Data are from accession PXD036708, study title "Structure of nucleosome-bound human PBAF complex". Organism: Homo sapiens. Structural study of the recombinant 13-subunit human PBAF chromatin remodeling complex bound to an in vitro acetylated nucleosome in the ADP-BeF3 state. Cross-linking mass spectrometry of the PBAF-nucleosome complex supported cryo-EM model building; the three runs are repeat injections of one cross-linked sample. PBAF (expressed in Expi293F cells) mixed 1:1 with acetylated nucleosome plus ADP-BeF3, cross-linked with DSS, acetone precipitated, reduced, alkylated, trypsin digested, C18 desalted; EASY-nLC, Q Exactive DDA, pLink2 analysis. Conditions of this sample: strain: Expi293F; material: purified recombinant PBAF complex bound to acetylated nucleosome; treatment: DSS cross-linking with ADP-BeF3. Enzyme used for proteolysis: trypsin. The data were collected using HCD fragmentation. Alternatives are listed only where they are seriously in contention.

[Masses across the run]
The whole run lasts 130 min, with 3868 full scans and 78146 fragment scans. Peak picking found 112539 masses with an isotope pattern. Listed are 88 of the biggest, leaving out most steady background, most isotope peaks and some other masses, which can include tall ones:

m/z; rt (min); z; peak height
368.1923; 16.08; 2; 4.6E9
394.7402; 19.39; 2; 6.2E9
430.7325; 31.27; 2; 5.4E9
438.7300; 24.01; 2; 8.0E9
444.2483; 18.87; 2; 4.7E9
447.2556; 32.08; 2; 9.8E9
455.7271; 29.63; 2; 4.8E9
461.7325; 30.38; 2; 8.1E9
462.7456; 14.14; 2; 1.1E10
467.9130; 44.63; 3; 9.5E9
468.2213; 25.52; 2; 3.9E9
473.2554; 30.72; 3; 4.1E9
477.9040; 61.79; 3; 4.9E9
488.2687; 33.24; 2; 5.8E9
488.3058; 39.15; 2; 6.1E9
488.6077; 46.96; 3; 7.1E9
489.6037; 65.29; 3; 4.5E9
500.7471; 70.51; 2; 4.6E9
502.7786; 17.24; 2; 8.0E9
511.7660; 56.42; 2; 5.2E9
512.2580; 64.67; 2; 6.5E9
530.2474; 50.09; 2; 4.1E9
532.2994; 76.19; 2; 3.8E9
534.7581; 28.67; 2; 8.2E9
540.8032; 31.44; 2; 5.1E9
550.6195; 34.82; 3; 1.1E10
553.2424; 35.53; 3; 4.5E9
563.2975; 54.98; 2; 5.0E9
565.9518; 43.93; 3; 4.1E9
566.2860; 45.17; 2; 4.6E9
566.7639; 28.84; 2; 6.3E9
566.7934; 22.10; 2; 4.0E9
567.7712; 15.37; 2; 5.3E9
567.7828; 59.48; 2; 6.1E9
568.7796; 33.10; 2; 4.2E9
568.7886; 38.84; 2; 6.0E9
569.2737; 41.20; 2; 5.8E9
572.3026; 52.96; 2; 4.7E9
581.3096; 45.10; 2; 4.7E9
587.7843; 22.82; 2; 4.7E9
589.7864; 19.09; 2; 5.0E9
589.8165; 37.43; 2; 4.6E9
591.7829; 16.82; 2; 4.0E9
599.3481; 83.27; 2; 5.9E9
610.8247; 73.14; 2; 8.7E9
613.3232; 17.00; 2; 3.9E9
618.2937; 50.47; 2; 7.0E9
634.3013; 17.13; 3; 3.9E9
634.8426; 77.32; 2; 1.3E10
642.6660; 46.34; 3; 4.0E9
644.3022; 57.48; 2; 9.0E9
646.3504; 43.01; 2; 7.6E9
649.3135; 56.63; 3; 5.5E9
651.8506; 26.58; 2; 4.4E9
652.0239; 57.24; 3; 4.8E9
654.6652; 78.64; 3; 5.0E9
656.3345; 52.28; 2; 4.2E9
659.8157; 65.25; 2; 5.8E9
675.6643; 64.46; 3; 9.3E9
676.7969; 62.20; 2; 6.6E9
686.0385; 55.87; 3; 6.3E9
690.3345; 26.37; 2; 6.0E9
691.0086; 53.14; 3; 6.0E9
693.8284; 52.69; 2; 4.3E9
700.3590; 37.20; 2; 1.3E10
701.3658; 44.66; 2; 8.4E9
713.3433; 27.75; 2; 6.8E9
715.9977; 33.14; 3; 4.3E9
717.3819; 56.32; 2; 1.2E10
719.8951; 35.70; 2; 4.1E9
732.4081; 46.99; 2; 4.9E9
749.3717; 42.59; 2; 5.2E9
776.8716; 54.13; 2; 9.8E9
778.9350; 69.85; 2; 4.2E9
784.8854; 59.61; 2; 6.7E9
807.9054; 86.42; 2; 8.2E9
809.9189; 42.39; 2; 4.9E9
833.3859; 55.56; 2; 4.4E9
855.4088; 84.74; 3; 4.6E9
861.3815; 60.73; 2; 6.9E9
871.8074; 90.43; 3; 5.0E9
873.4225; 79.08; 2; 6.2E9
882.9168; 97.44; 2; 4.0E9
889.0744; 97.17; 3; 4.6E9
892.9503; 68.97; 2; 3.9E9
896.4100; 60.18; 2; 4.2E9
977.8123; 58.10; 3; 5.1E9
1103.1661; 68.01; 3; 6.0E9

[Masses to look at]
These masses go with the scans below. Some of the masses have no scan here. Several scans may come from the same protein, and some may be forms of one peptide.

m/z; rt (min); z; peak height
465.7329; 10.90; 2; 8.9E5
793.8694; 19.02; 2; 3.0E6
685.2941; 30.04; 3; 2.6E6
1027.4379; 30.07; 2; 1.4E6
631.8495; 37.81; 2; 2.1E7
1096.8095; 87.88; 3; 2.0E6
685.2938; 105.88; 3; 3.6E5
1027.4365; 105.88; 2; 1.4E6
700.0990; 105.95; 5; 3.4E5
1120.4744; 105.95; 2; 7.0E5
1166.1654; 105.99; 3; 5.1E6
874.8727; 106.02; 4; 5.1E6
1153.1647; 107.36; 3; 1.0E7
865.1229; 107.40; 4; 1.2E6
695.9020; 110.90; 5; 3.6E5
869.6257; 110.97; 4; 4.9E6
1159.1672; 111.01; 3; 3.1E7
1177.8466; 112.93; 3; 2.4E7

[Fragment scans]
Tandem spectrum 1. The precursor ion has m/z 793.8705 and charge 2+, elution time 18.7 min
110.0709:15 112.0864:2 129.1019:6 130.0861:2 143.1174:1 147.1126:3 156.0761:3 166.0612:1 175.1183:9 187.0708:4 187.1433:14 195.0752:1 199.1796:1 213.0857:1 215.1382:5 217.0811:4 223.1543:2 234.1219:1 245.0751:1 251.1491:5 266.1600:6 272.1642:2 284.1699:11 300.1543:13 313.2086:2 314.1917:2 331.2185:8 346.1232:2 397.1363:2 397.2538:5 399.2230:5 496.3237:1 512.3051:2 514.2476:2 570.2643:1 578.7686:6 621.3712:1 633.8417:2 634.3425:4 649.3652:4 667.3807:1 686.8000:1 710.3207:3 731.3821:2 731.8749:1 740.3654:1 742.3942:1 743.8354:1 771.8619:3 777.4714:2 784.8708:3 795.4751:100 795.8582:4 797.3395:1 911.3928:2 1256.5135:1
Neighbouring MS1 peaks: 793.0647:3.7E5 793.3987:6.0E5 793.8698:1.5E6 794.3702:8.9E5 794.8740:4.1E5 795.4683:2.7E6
Top candidate: TLTDEVNSPD[Dehydrated]SDRR
Reliability: 15%
Also possible: TLTDEVNSPDSD[Dehydrated]RR [15%]; TLTDEVNSPDS[Dehydrated]DRR [10%]; none of these [60%]
Annotation (best match): a2 187.1433, y1 175.1183, y2 331.2185, y10++ 578.7686, b2 215.1382, p-H2O++ 784.8708, y6-NH3 710.3207, y8-NH3 911.3928, y2-H2O 313.2086, immonium R-NH3 112.0864, y2-NH3 314.1917, y9++ 514.2476, y12++ 686.8000, b12 1256.5135

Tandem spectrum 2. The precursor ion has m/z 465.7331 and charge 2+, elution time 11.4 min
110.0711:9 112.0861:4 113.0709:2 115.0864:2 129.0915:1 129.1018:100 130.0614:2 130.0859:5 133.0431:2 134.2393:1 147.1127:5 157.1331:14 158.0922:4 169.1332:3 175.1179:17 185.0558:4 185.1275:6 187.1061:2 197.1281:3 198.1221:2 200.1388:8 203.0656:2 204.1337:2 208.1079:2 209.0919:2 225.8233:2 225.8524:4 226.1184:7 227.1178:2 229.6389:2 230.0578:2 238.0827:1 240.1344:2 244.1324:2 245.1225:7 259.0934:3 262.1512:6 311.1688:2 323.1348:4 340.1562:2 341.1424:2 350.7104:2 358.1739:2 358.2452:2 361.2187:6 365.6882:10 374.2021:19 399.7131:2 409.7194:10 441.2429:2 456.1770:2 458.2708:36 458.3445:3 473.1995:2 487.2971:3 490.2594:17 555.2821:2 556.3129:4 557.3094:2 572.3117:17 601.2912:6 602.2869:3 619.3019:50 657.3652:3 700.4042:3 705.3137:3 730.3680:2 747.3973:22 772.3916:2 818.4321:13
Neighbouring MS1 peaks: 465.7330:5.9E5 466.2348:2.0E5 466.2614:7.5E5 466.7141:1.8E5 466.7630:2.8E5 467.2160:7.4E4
Top candidate: DDKNPVSR
Reliability: 99%
Also possible: -
Annotation: y4 458.2708, y1 175.1179, y5 572.3117, y2-NH3 245.1225, y3 361.2187, y2 262.1512, immonium R-NH3 112.0861, y1-NH3 158.0922, y6 700.4042, y5-NH3 555.2821, b4 473.1995, b3-H2O 341.1424, a2 203.0656, b4-NH3 456.1770, int(DKN) 358.1739, y6++ 350.7104, int(NPV) 311.1688, y4++ 229.6389, y7-NH3++ 399.7131, y4-NH3 441.2429

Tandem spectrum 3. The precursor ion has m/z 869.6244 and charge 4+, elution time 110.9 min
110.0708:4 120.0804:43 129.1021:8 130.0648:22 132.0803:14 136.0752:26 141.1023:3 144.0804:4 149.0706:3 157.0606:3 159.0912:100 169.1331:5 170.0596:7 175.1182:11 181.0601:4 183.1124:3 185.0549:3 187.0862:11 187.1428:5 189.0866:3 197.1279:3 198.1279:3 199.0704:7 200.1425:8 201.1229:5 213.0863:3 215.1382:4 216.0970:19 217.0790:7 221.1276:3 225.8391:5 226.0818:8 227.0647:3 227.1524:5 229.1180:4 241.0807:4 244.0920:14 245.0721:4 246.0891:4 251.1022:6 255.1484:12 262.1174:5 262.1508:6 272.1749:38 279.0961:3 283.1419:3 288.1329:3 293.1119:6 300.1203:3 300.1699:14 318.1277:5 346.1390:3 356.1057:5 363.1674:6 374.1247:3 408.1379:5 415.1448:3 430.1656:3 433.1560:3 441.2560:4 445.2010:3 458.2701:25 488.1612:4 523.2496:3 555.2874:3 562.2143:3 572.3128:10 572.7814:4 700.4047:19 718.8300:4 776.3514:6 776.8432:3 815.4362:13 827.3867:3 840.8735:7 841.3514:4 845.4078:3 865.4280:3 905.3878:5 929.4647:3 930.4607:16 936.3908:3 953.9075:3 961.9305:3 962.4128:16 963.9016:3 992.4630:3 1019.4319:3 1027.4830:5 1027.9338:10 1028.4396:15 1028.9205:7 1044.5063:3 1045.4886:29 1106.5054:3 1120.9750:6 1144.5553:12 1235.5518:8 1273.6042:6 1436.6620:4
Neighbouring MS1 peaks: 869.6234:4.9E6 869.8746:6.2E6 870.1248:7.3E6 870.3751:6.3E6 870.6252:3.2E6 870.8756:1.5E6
Compared with scan 2, the neutral mass is about 2545.02 Da heavier. The peaks in common include that scan's y1, y2, y4, y5 and y6.
Top candidate: WILDTDTFNEWMNEEDYEVN[Deamidated]DDKNPVSR
Reliability: 99%
Also possible: -
Annotation: immonium W 159.0912, immonium F 120.0804, a2 272.1749, y9 1045.4886, immonium Y 136.0752, y4 458.2701, y6 700.4047, int(NE-CO) 216.0970, y8 930.4607, y16++ 962.4128, y17++ 13C 1028.4396, int(NE) 244.0920, b2 300.1699, y7 815.4362, y10 1144.5553, y1 175.1182, y17++ 1027.9338, y5 572.3128, int(NE-H2O) 226.0818, b10 1235.5518, y14++ 840.8735, y13++ 776.3514, y2 262.1508, y11 1273.6042, y18++ 1120.9750, int(DY-CO) 251.1022, int(YE) 293.1119, int(TFN) 363.1674, y15++ 905.3878, y9-H2O 1027.4830, int(PV-CO) 169.1331, int(FN) 262.1174, int(EDY) 408.1379, int(WM) 318.1277, int(LD-CO) 201.1229, int(NEED) 488.1612, y12 1436.6620, int(MN) 246.0891, int(LD) 229.1180, y10++ 572.7814, y12++ 718.8300, y9++ 523.2496, int(PV) 197.1279, y5-NH3 555.2874, int(DY) 279.0961, b7 845.4078, y16-NH3++ 953.9075, b7-H2O 827.3867, y4-NH3++ 221.1276, b8 992.4630, int(DTDT) 433.1560, y17-NH3++ 1019.4319, b9 1106.5054

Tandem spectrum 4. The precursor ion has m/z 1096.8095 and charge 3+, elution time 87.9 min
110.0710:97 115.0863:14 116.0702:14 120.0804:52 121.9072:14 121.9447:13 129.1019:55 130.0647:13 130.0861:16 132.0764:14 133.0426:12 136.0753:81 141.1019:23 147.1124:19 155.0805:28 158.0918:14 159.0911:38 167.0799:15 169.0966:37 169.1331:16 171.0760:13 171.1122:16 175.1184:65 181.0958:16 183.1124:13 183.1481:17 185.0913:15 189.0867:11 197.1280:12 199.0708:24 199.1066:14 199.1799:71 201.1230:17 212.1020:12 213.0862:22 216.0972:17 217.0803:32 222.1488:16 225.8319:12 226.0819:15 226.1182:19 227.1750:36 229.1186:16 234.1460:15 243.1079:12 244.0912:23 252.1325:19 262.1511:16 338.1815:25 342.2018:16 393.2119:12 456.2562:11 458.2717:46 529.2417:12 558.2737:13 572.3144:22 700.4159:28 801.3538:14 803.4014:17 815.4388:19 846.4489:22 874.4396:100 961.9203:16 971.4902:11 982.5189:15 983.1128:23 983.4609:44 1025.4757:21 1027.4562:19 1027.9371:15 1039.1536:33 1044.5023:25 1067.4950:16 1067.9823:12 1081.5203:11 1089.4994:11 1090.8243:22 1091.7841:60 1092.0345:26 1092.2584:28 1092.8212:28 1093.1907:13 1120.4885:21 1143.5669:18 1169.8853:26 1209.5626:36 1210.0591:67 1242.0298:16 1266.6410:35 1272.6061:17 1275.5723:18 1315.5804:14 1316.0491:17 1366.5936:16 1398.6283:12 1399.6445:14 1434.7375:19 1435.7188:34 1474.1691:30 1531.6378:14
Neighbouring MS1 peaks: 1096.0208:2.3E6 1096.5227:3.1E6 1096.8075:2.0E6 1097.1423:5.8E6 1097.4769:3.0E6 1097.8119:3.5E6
Against scan 2, this peptide measures about 2357.96 Da heavier. Shared peaks include that scan's y1, y2, y4, y5 and y6.
Top candidate: ILDTDTFNEWMNEEDYEVNDDKNPVSR
Reliability: 99%
Also possible: -
Annotation: immonium Y 136.0753, a2 199.1799, y1 175.1184, immonium F 120.0804, y4 458.2717, immonium W 159.0911, b2 227.1750, y6 700.4159, y9 1044.5023, p-H2O+++ 1090.8243, y5 572.3144, y18++ 1120.4885, y17++ 1027.4562, y7 815.4388, y10 1143.5669, y11 1272.6061, b3 342.2018, y16++ 961.9203, y20++ 1242.0298, b11 1366.5936, y2 262.1511, y21++ 1315.5804, y25++ 1531.6378, y1-NH3 158.0918, b5 558.2737

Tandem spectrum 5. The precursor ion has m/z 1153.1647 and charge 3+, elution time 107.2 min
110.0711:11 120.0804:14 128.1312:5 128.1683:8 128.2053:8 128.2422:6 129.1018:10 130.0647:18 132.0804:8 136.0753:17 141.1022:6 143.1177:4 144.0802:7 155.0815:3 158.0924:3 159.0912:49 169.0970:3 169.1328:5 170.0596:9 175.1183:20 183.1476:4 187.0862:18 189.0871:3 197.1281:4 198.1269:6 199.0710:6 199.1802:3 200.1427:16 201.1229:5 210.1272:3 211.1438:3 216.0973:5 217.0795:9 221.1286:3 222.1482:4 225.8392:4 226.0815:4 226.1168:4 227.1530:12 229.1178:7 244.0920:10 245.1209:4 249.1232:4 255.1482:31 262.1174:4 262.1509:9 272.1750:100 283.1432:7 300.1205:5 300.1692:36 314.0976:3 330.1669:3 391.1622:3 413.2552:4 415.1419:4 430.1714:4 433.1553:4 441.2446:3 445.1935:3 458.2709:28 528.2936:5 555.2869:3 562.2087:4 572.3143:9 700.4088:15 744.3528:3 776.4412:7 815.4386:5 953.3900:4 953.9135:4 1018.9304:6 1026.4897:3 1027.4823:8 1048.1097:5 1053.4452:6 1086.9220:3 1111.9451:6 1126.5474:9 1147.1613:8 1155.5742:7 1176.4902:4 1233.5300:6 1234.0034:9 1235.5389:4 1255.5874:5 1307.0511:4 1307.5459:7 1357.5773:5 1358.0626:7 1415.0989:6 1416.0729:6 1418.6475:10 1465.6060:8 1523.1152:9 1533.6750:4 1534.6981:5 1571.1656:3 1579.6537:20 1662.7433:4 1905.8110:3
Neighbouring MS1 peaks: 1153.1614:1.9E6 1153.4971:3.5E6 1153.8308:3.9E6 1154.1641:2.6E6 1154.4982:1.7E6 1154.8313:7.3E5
Compared with scan 3, this peptide measures about 18.00 Da lighter. Recurring here: scan 3's b2, b10, y1, y2, y4, y5, y6 and y7. Moved by the same mass, divided by the ion's charge: that scan's y9 to 1027.4823, y10 to 1126.5474, y11 to 1255.5874, y12 to 1418.6475, y17++ to 1018.9304.
Top candidate: WILDTDTFNEWMNEEDYEVN[Ammonia-loss]DDKNPVSR
Reliability: 70%
Also possible: none of these [30%]
Annotation: a2 272.1750, immonium W 159.0912, b2 300.1692, y4 458.2709, y26++ 1579.6537, y1 175.1183, immonium Y 136.0753, y6 700.4088, immonium F 120.0804, y12 1418.6475, int(NE) 244.0920, int(DT) 217.0795, y10 1126.5474, y5 572.3143, y2 262.1509, y25++ 1523.1152, y9 1027.4823, p-H2O+++ 1147.1613, y24++ 1465.6060, y21++ 13C 1307.5459, int(LD) 229.1178, y17++ 1018.9304, int(DT-H2O) 199.0710, y26+++ 1053.4452, y23++ 1415.0989, y20++ 1233.5300, y7 815.4386, y11 1255.5874, int(PV-CO) 169.1328, y22++ 1357.5773, int(NE-CO) 216.0973, int(LD-CO) 201.1229, b3 413.2552, int(PV) 197.1281, int(DTDT) 433.1553, int(NE-H2O) 226.0815, int(NEW) 430.1714, y21++ 1307.0511, b10 1235.5389, y13 1533.6750, y19++ 1176.4902, y14 1662.7433, y2-NH3 245.1209, y16++ 953.3900, int(TF) 249.1232, int(FN) 262.1174, b6 744.3528, y16 1905.8110, y5-NH3 555.2869, y4-NH3++ 221.1286, y4-NH3 441.2446, int(LDTD) 445.1935, int(LDT) 330.1669, int(FNE) 391.1622, int(DT-CO) 189.0871, y26-NH3++ 1571.1656, y1-NH3 158.0924

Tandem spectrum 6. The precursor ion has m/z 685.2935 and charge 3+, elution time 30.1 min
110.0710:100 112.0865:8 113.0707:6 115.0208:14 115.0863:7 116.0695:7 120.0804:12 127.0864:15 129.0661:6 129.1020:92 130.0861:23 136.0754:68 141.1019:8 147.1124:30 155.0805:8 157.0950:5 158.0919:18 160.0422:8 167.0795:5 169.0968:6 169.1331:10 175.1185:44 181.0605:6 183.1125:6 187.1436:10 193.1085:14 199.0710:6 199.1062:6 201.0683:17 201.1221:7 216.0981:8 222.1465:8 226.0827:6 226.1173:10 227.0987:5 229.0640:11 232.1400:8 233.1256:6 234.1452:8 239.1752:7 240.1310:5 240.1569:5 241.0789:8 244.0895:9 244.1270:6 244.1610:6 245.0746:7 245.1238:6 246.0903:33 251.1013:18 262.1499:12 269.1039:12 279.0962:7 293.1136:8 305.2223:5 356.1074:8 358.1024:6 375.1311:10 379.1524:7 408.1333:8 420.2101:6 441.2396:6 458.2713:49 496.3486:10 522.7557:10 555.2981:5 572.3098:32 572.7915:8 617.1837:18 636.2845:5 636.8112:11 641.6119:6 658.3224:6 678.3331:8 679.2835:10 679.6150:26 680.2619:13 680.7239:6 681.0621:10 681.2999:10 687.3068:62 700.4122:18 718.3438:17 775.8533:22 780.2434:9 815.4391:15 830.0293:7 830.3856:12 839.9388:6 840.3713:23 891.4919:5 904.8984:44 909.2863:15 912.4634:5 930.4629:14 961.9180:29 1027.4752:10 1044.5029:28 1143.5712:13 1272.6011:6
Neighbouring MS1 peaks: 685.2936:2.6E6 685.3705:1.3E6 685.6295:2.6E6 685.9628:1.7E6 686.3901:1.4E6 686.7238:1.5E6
Against scan 2, the neutral mass is about 1123.41 Da heavier. The peaks in common include that scan's y1, y2, y4, y5 and y6.
Top candidate: MNEEDYEVNDDKNPVSR
Reliability: 99%
Also possible: -
Annotation: immonium Y 136.0754, y4 458.2713, y15++ 904.8984, y1 175.1185, b2 246.0903, y5 572.3098, y16++ 961.9180, y9 1044.5029, p-NH3+++ 679.6150, y14++ 840.3713, y13++ 775.8533, int(DY-CO) 251.1013, y6 700.4122, y1-NH3 158.0919, y12++ 718.3438, y7 815.4391, y8 930.4629, y10 1143.5712, y2 262.1499, b2-NH3 229.0640, y11++ 636.8112, y9-NH3 1027.4752, b3 375.1311, y9++ 522.7557, int(YE) 293.1136, immonium R-NH3 112.0865, int(ED) 245.0746, int(DY) 279.0962, int(DK) 244.1270, y4-NH3 441.2396, y16+++ 641.6119, y2-NH3 245.1238, b3-NH3 358.1024

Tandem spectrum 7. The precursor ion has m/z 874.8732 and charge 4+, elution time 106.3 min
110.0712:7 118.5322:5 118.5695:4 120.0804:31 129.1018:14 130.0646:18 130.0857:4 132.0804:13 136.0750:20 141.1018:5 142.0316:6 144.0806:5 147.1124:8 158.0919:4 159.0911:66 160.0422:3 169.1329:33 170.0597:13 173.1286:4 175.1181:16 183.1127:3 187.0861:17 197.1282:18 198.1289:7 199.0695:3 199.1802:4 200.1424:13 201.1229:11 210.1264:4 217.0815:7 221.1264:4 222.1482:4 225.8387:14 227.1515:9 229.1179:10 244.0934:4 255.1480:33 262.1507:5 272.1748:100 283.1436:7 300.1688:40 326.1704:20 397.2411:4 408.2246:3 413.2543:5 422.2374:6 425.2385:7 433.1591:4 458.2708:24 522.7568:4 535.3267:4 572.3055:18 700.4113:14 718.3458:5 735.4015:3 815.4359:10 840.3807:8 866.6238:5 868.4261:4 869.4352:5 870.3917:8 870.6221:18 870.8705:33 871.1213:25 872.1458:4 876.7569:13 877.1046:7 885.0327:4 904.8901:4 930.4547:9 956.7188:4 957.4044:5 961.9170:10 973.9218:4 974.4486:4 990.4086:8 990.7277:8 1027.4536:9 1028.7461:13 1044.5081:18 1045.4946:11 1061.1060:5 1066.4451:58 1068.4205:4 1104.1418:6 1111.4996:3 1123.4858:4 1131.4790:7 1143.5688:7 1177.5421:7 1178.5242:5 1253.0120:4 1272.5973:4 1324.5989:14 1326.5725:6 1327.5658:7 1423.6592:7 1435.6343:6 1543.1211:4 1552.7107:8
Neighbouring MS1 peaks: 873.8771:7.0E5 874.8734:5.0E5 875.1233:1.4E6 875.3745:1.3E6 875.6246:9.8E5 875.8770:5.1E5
Relative to scan 3, the neutral mass is about 21.00 Da heavier. Shared peaks include that scan's b2, y1, y2, y4, y5, y6, y7 and y8.
Top candidate: WILDTDTFNEWMNEEDYEVNDDKNPVSR, carrying a sodium ion in place of a proton (+21.982 Da) at an undetermined site
Reliability: 90%
Also possible: -
Annotation: a2 272.1748, immonium W 159.0911, y26+++ 1066.4451, b2 300.1688, int(PV-CO) 169.1329, p-NH3++++ 13C 870.8705, immonium F 120.0804, p-NH3++++ 13C2 871.1213, y4 458.2708, immonium Y 136.0750, y5 572.3055, y9 1044.5081, int(PV) 197.1282, p-NH3++++ 870.6221, y1 175.1181, y6 700.4113, y25+++ 1028.7461, int(LD-CO) 201.1229, y7 815.4359, y16++ 961.9170, int(LD) 229.1179, y17++ 1027.4536, y8 930.4547, y14++ 840.3807, p-H2O++++ 870.3917, y24+++ 990.4086, y10 1143.5688, int(DT) 217.0815, y27+++ 1104.1418, y21++ 1326.5725, y2 262.1507, y12++ 718.3458, b3 413.2543, int(DTDT) 433.1591, y20++ 1253.0120, y15++ 904.8901, int(NE) 244.0934, y11 1272.5973, y1-NH3 158.0919, y9++ 522.7568, b8-H2O 974.4486, y23+++ 956.7188, y4-NH3++ 221.1264, int(DT-H2O) 199.0695, y7++ 408.2246

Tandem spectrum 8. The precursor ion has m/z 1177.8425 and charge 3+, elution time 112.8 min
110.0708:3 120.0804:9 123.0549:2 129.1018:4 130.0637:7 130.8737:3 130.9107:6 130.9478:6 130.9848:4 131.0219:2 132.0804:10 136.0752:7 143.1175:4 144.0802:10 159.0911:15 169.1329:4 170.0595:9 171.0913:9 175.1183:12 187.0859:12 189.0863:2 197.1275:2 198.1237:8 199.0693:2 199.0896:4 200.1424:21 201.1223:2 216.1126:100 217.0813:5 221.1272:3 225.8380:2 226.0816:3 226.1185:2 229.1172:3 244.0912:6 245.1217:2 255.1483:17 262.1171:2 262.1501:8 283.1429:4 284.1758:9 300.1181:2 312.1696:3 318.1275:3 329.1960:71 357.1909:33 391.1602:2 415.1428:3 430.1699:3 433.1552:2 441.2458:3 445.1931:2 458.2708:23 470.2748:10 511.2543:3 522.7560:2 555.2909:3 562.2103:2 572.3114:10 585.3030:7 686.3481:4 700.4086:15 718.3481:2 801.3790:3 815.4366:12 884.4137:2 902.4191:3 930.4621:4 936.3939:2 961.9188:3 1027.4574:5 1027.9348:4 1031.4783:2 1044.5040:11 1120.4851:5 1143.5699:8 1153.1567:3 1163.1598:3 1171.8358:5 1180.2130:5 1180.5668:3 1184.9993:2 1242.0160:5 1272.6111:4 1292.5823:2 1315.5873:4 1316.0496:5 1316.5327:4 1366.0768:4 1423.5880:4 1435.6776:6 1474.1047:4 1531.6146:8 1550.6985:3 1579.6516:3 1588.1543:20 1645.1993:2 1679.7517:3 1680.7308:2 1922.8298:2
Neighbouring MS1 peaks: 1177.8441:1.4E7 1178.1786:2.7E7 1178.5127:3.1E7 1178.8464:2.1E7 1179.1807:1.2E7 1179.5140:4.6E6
Top candidate: [Carbamidomethyl]-WILDTDTFNEWMNEEDYEVNDDKNPVSR
Reliability: 45%
Also possible: none of these [55%]
Annotation: a1 216.1126, a2 329.1960, b2 357.1909, y4 458.2708, y26++ 1588.1543, immonium W 159.0911, y6 700.4086, y7 815.4366, y1 175.1183, y9 1044.5040, y5 572.3114, b3 470.2748, immonium F 120.0804, y25++ 1531.6146, y10 1143.5699, y2 262.1501, immonium Y 136.0752, b4 585.3030, y12 1435.6776, int(NE) 244.0912, y20++ 1242.0160, int(DT) 217.0813, p-H2O+++ 1171.8358, y18++ 1120.4851, y24++ 1474.1047, y11 1272.6111, y23++ 1423.5880, b5 686.3481, y22++ 1366.0768, y8 930.4621, int(PV-CO) 169.1329, b6 801.3790, y13 1550.6985, b7 902.4191, y4-NH3 441.2458, y16++ 961.9188, y26-NH3++ 1579.6516, y5-NH3 555.2909, int(WM) 318.1275, int(LD) 229.1172, int(NEW) 430.1699, y4-NH3++ 221.1272, int(NE-H2O) 226.0816, y14 1679.7517, int(DTDT) 433.1552, b8-H2O 1031.4783, b10 1292.5823, y16 1922.8298, y19++ 1184.9993, int(FNE) 391.1602, int(FN) 262.1171, b7-H2O 884.4137, int(PV) 197.1275, y2-NH3 245.1217, y12++ 718.3481, int(LDTD) 445.1931, int(LD-CO) 201.1223, int(DT-H2O) 199.0693, int(DT-CO) 189.0863, y9++ 522.7560

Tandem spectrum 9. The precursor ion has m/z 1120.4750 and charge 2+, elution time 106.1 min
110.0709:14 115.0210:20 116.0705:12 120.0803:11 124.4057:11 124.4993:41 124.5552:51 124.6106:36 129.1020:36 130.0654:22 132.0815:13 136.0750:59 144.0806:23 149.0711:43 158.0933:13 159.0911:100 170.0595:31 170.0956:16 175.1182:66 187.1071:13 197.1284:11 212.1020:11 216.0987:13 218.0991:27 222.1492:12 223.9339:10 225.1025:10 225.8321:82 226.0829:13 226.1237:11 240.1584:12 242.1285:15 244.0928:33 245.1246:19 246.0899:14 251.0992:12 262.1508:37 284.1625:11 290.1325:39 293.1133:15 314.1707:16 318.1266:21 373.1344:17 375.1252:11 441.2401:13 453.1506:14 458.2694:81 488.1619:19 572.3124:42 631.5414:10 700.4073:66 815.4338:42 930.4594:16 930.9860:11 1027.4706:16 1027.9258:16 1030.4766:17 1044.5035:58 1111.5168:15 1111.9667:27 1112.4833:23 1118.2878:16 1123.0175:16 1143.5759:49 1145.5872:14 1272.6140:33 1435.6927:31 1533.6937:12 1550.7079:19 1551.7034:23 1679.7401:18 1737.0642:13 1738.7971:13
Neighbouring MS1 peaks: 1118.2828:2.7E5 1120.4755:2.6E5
Compared with scan 6, this peptide measures about 186.08 Da heavier. The peaks in common include that scan's y2, y4, y5, y6, y7, y8, y9 and y10.
Top candidate: WMNEEDYEVNDDKNPVSR
Reliability: 99%
Also possible: -
Annotation: immonium W 159.0911, y4 458.2694, y1 175.1182, y6 700.4073, immonium Y 136.0750, y9 1044.5035, y10 1143.5759, y5 572.3124, y7 815.4338, a2 290.1325, y2 262.1508, y11 1272.6140, int(NE) 244.0928, p-NH3++ 1111.9667, y13 13C 1551.7034, b2 318.1266, y13 1550.7079, y2-NH3 245.1246, int(NEED) 488.1619, y14 1679.7401, int(NEE) 373.1344, y8 930.4594, y9-NH3 1027.4706, int(YE) 293.1133, int(MN) 246.0899, y4-NH3 441.2401, int(VS) 187.1071, y1-NH3 158.0933, int(NE-CO) 216.0987, int(NE-H2O) 226.0829, int(NP) 212.1020, int(PV) 197.1284

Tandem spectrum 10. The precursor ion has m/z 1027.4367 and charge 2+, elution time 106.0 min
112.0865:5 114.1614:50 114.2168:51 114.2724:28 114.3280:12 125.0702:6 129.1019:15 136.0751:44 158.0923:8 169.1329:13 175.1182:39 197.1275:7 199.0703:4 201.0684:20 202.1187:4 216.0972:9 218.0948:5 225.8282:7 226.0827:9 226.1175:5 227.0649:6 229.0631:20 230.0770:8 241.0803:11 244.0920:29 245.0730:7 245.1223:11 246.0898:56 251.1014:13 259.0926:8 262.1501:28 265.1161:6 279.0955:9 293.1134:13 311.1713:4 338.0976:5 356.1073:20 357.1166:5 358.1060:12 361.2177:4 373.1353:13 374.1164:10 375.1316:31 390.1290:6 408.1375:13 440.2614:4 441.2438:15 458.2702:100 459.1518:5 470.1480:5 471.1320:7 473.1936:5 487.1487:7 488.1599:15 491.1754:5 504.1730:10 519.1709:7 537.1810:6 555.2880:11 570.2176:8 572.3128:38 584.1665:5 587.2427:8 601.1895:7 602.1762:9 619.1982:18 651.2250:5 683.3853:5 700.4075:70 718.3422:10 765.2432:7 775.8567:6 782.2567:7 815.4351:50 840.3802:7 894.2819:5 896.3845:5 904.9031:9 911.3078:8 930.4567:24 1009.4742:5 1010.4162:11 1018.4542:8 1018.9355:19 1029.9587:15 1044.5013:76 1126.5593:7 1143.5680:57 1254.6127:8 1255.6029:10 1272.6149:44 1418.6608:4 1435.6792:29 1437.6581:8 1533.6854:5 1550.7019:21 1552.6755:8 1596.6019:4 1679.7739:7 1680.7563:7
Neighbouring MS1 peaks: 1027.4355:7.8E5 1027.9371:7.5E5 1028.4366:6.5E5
Same neutral mass as scan 6, in a different charge state, but 76 min later. Shared peaks include that scan's y7, y8, y9, y10, y12++, y13++, y14++ and y15++.
Top candidate: MNEEDYEVNDDKNPVSR
Reliability: 99%
Also possible: -
Annotation: y4 458.2702, y9 1044.5013, y6 700.4075, y10 1143.5680, b2 246.0898, y7 815.4351, immonium Y 136.0751, y11 1272.6149, y1 175.1182, y5 572.3128, b3 375.1316, int(NE) 244.0920, y12 1435.6792, y2 262.1501, y8 930.4567, y13 1550.7019, int(EED-H2O) 356.1073, b2-NH3 229.0631, p-NH3++ 1018.9355, b5 619.1982, int(NEED) 488.1599, y4-NH3 441.2438, int(EDY) 408.1375, int(PV-CO) 169.1329, int(DY-CO) 251.1014, int(NEE) 373.1353, int(YE) 293.1134, b3-NH3 358.1060, y2-NH3 245.1223, int(EE-H2O) 241.0803, y5-NH3 555.2880, y12++ 718.3422, b4 504.1730, int(EED) 374.1164, int(NE-H2O) 226.0827, y15++ 904.9031, int(NE-CO) 216.0972, int(DY) 279.0955, b5-NH3 602.1762, int(EE) 259.0926, int(ND) 230.0770, y11-H2O 1254.6127, y1-NH3 158.0923, b7 911.3078, int(PV) 197.1275, b6-NH3 765.2432, y14++ 840.3802, b4-NH3 487.1487, b6 782.2567, b5-H2O 601.1895, int(YE-CO) 265.1161, y13++ 775.8567, int(EEDY) 537.1810, int(EDY-H2O) 390.1290, y13-NH3 1533.6854, b7-NH3 894.2819, y6-NH3 683.3853, immonium R-NH3 112.0865, a2 218.0948, b3-H2O 357.1166, y15-NH3++ 896.3845, int(NDDK) 473.1936, y3 361.2177, b13 1596.6019, int(NPV) 311.1713, y12-NH3 1418.6608, y4-H2O 440.2614

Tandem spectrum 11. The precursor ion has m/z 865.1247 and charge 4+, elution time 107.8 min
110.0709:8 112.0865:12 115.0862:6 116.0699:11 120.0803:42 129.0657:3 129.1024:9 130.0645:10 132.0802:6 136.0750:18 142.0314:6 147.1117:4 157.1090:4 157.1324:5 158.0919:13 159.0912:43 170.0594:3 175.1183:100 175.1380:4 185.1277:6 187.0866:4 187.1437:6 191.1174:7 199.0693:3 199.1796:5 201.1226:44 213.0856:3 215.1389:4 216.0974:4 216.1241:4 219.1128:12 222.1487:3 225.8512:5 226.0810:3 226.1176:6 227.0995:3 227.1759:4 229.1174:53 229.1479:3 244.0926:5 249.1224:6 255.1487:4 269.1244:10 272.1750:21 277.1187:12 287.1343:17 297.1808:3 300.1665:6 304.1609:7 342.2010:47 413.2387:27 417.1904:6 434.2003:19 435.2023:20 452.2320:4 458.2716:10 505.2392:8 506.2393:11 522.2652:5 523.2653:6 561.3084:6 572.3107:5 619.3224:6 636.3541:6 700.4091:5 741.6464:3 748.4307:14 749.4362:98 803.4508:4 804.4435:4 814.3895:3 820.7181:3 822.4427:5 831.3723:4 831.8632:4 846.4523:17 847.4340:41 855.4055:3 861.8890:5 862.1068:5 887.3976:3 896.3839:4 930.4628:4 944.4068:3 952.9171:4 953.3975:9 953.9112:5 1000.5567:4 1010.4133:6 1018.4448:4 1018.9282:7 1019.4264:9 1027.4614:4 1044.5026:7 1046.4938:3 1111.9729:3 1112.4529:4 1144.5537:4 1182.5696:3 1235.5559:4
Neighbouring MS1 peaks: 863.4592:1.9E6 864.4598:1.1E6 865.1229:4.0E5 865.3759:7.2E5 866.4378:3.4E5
Top candidate: no peptide assigned

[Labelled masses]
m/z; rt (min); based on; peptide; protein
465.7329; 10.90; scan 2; DDKNPVSR; SMARCC2
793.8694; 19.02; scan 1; TLTDEVNSPD[Dehydrated]SDRR (only a guess); SMARCC2, if the peptide is right
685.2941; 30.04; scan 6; MNEEDYEVNDDKNPVSR; SMARCC2
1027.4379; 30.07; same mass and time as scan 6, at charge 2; MNEEDYEVNDDKNPVSR; SMARCC2
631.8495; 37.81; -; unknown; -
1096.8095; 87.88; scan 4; ILDTDTFNEWMNEEDYEVNDDKNPVSR; SMARCC2
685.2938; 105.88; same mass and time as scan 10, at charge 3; MNEEDYEVNDDKNPVSR; SMARCC2
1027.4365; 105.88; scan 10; MNEEDYEVNDDKNPVSR; SMARCC2
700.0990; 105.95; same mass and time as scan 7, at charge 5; WILDTDTFNEWMNEEDYEVNDDKNPVSR plus a sodium ion in place of a proton (+21.982 Da), site not determined; SMARCC2
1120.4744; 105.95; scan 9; WMNEEDYEVNDDKNPVSR; SMARCC2
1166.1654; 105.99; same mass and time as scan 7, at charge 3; WILDTDTFNEWMNEEDYEVNDDKNPVSR + a sodium ion in place of a proton (+21.982 Da) (site open); SMARCC2
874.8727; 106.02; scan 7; WILDTDTFNEWMNEEDYEVNDDKNPVSR with a sodium ion in place of a proton (+21.982 Da) (unlocalised); SMARCC2
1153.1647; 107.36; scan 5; WILDTDTFNEWMNEEDYEVN[Ammonia-loss]DDKNPVSR (uncertain); SMARCC2, if the peptide is right
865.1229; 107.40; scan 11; unknown; -
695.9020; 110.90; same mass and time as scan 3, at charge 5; WILDTDTFNEWMNEEDYEVN[Deamidated]DDKNPVSR; SMARCC2
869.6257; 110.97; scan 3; WILDTDTFNEWMNEEDYEVN[Deamidated]DDKNPVSR; SMARCC2
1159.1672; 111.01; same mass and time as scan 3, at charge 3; WILDTDTFNEWMNEEDYEVN[Deamidated]DDKNPVSR; SMARCC2
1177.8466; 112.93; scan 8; [Carbamidomethyl]-WILDTDTFNEWMNEEDYEVNDDKNPVSR (only a guess); SMARCC2, if the peptide is right

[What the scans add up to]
- Scans 2, 3, 4, 6, 7, 9 and 10: 5 peptides of SWI/SNF complex subunit SMARCC2 (SMARCC2, Q8TAQ2). These scans cover residues 241-268 of its 1214 residues. Scans 1, 5 and 8 may belong here too.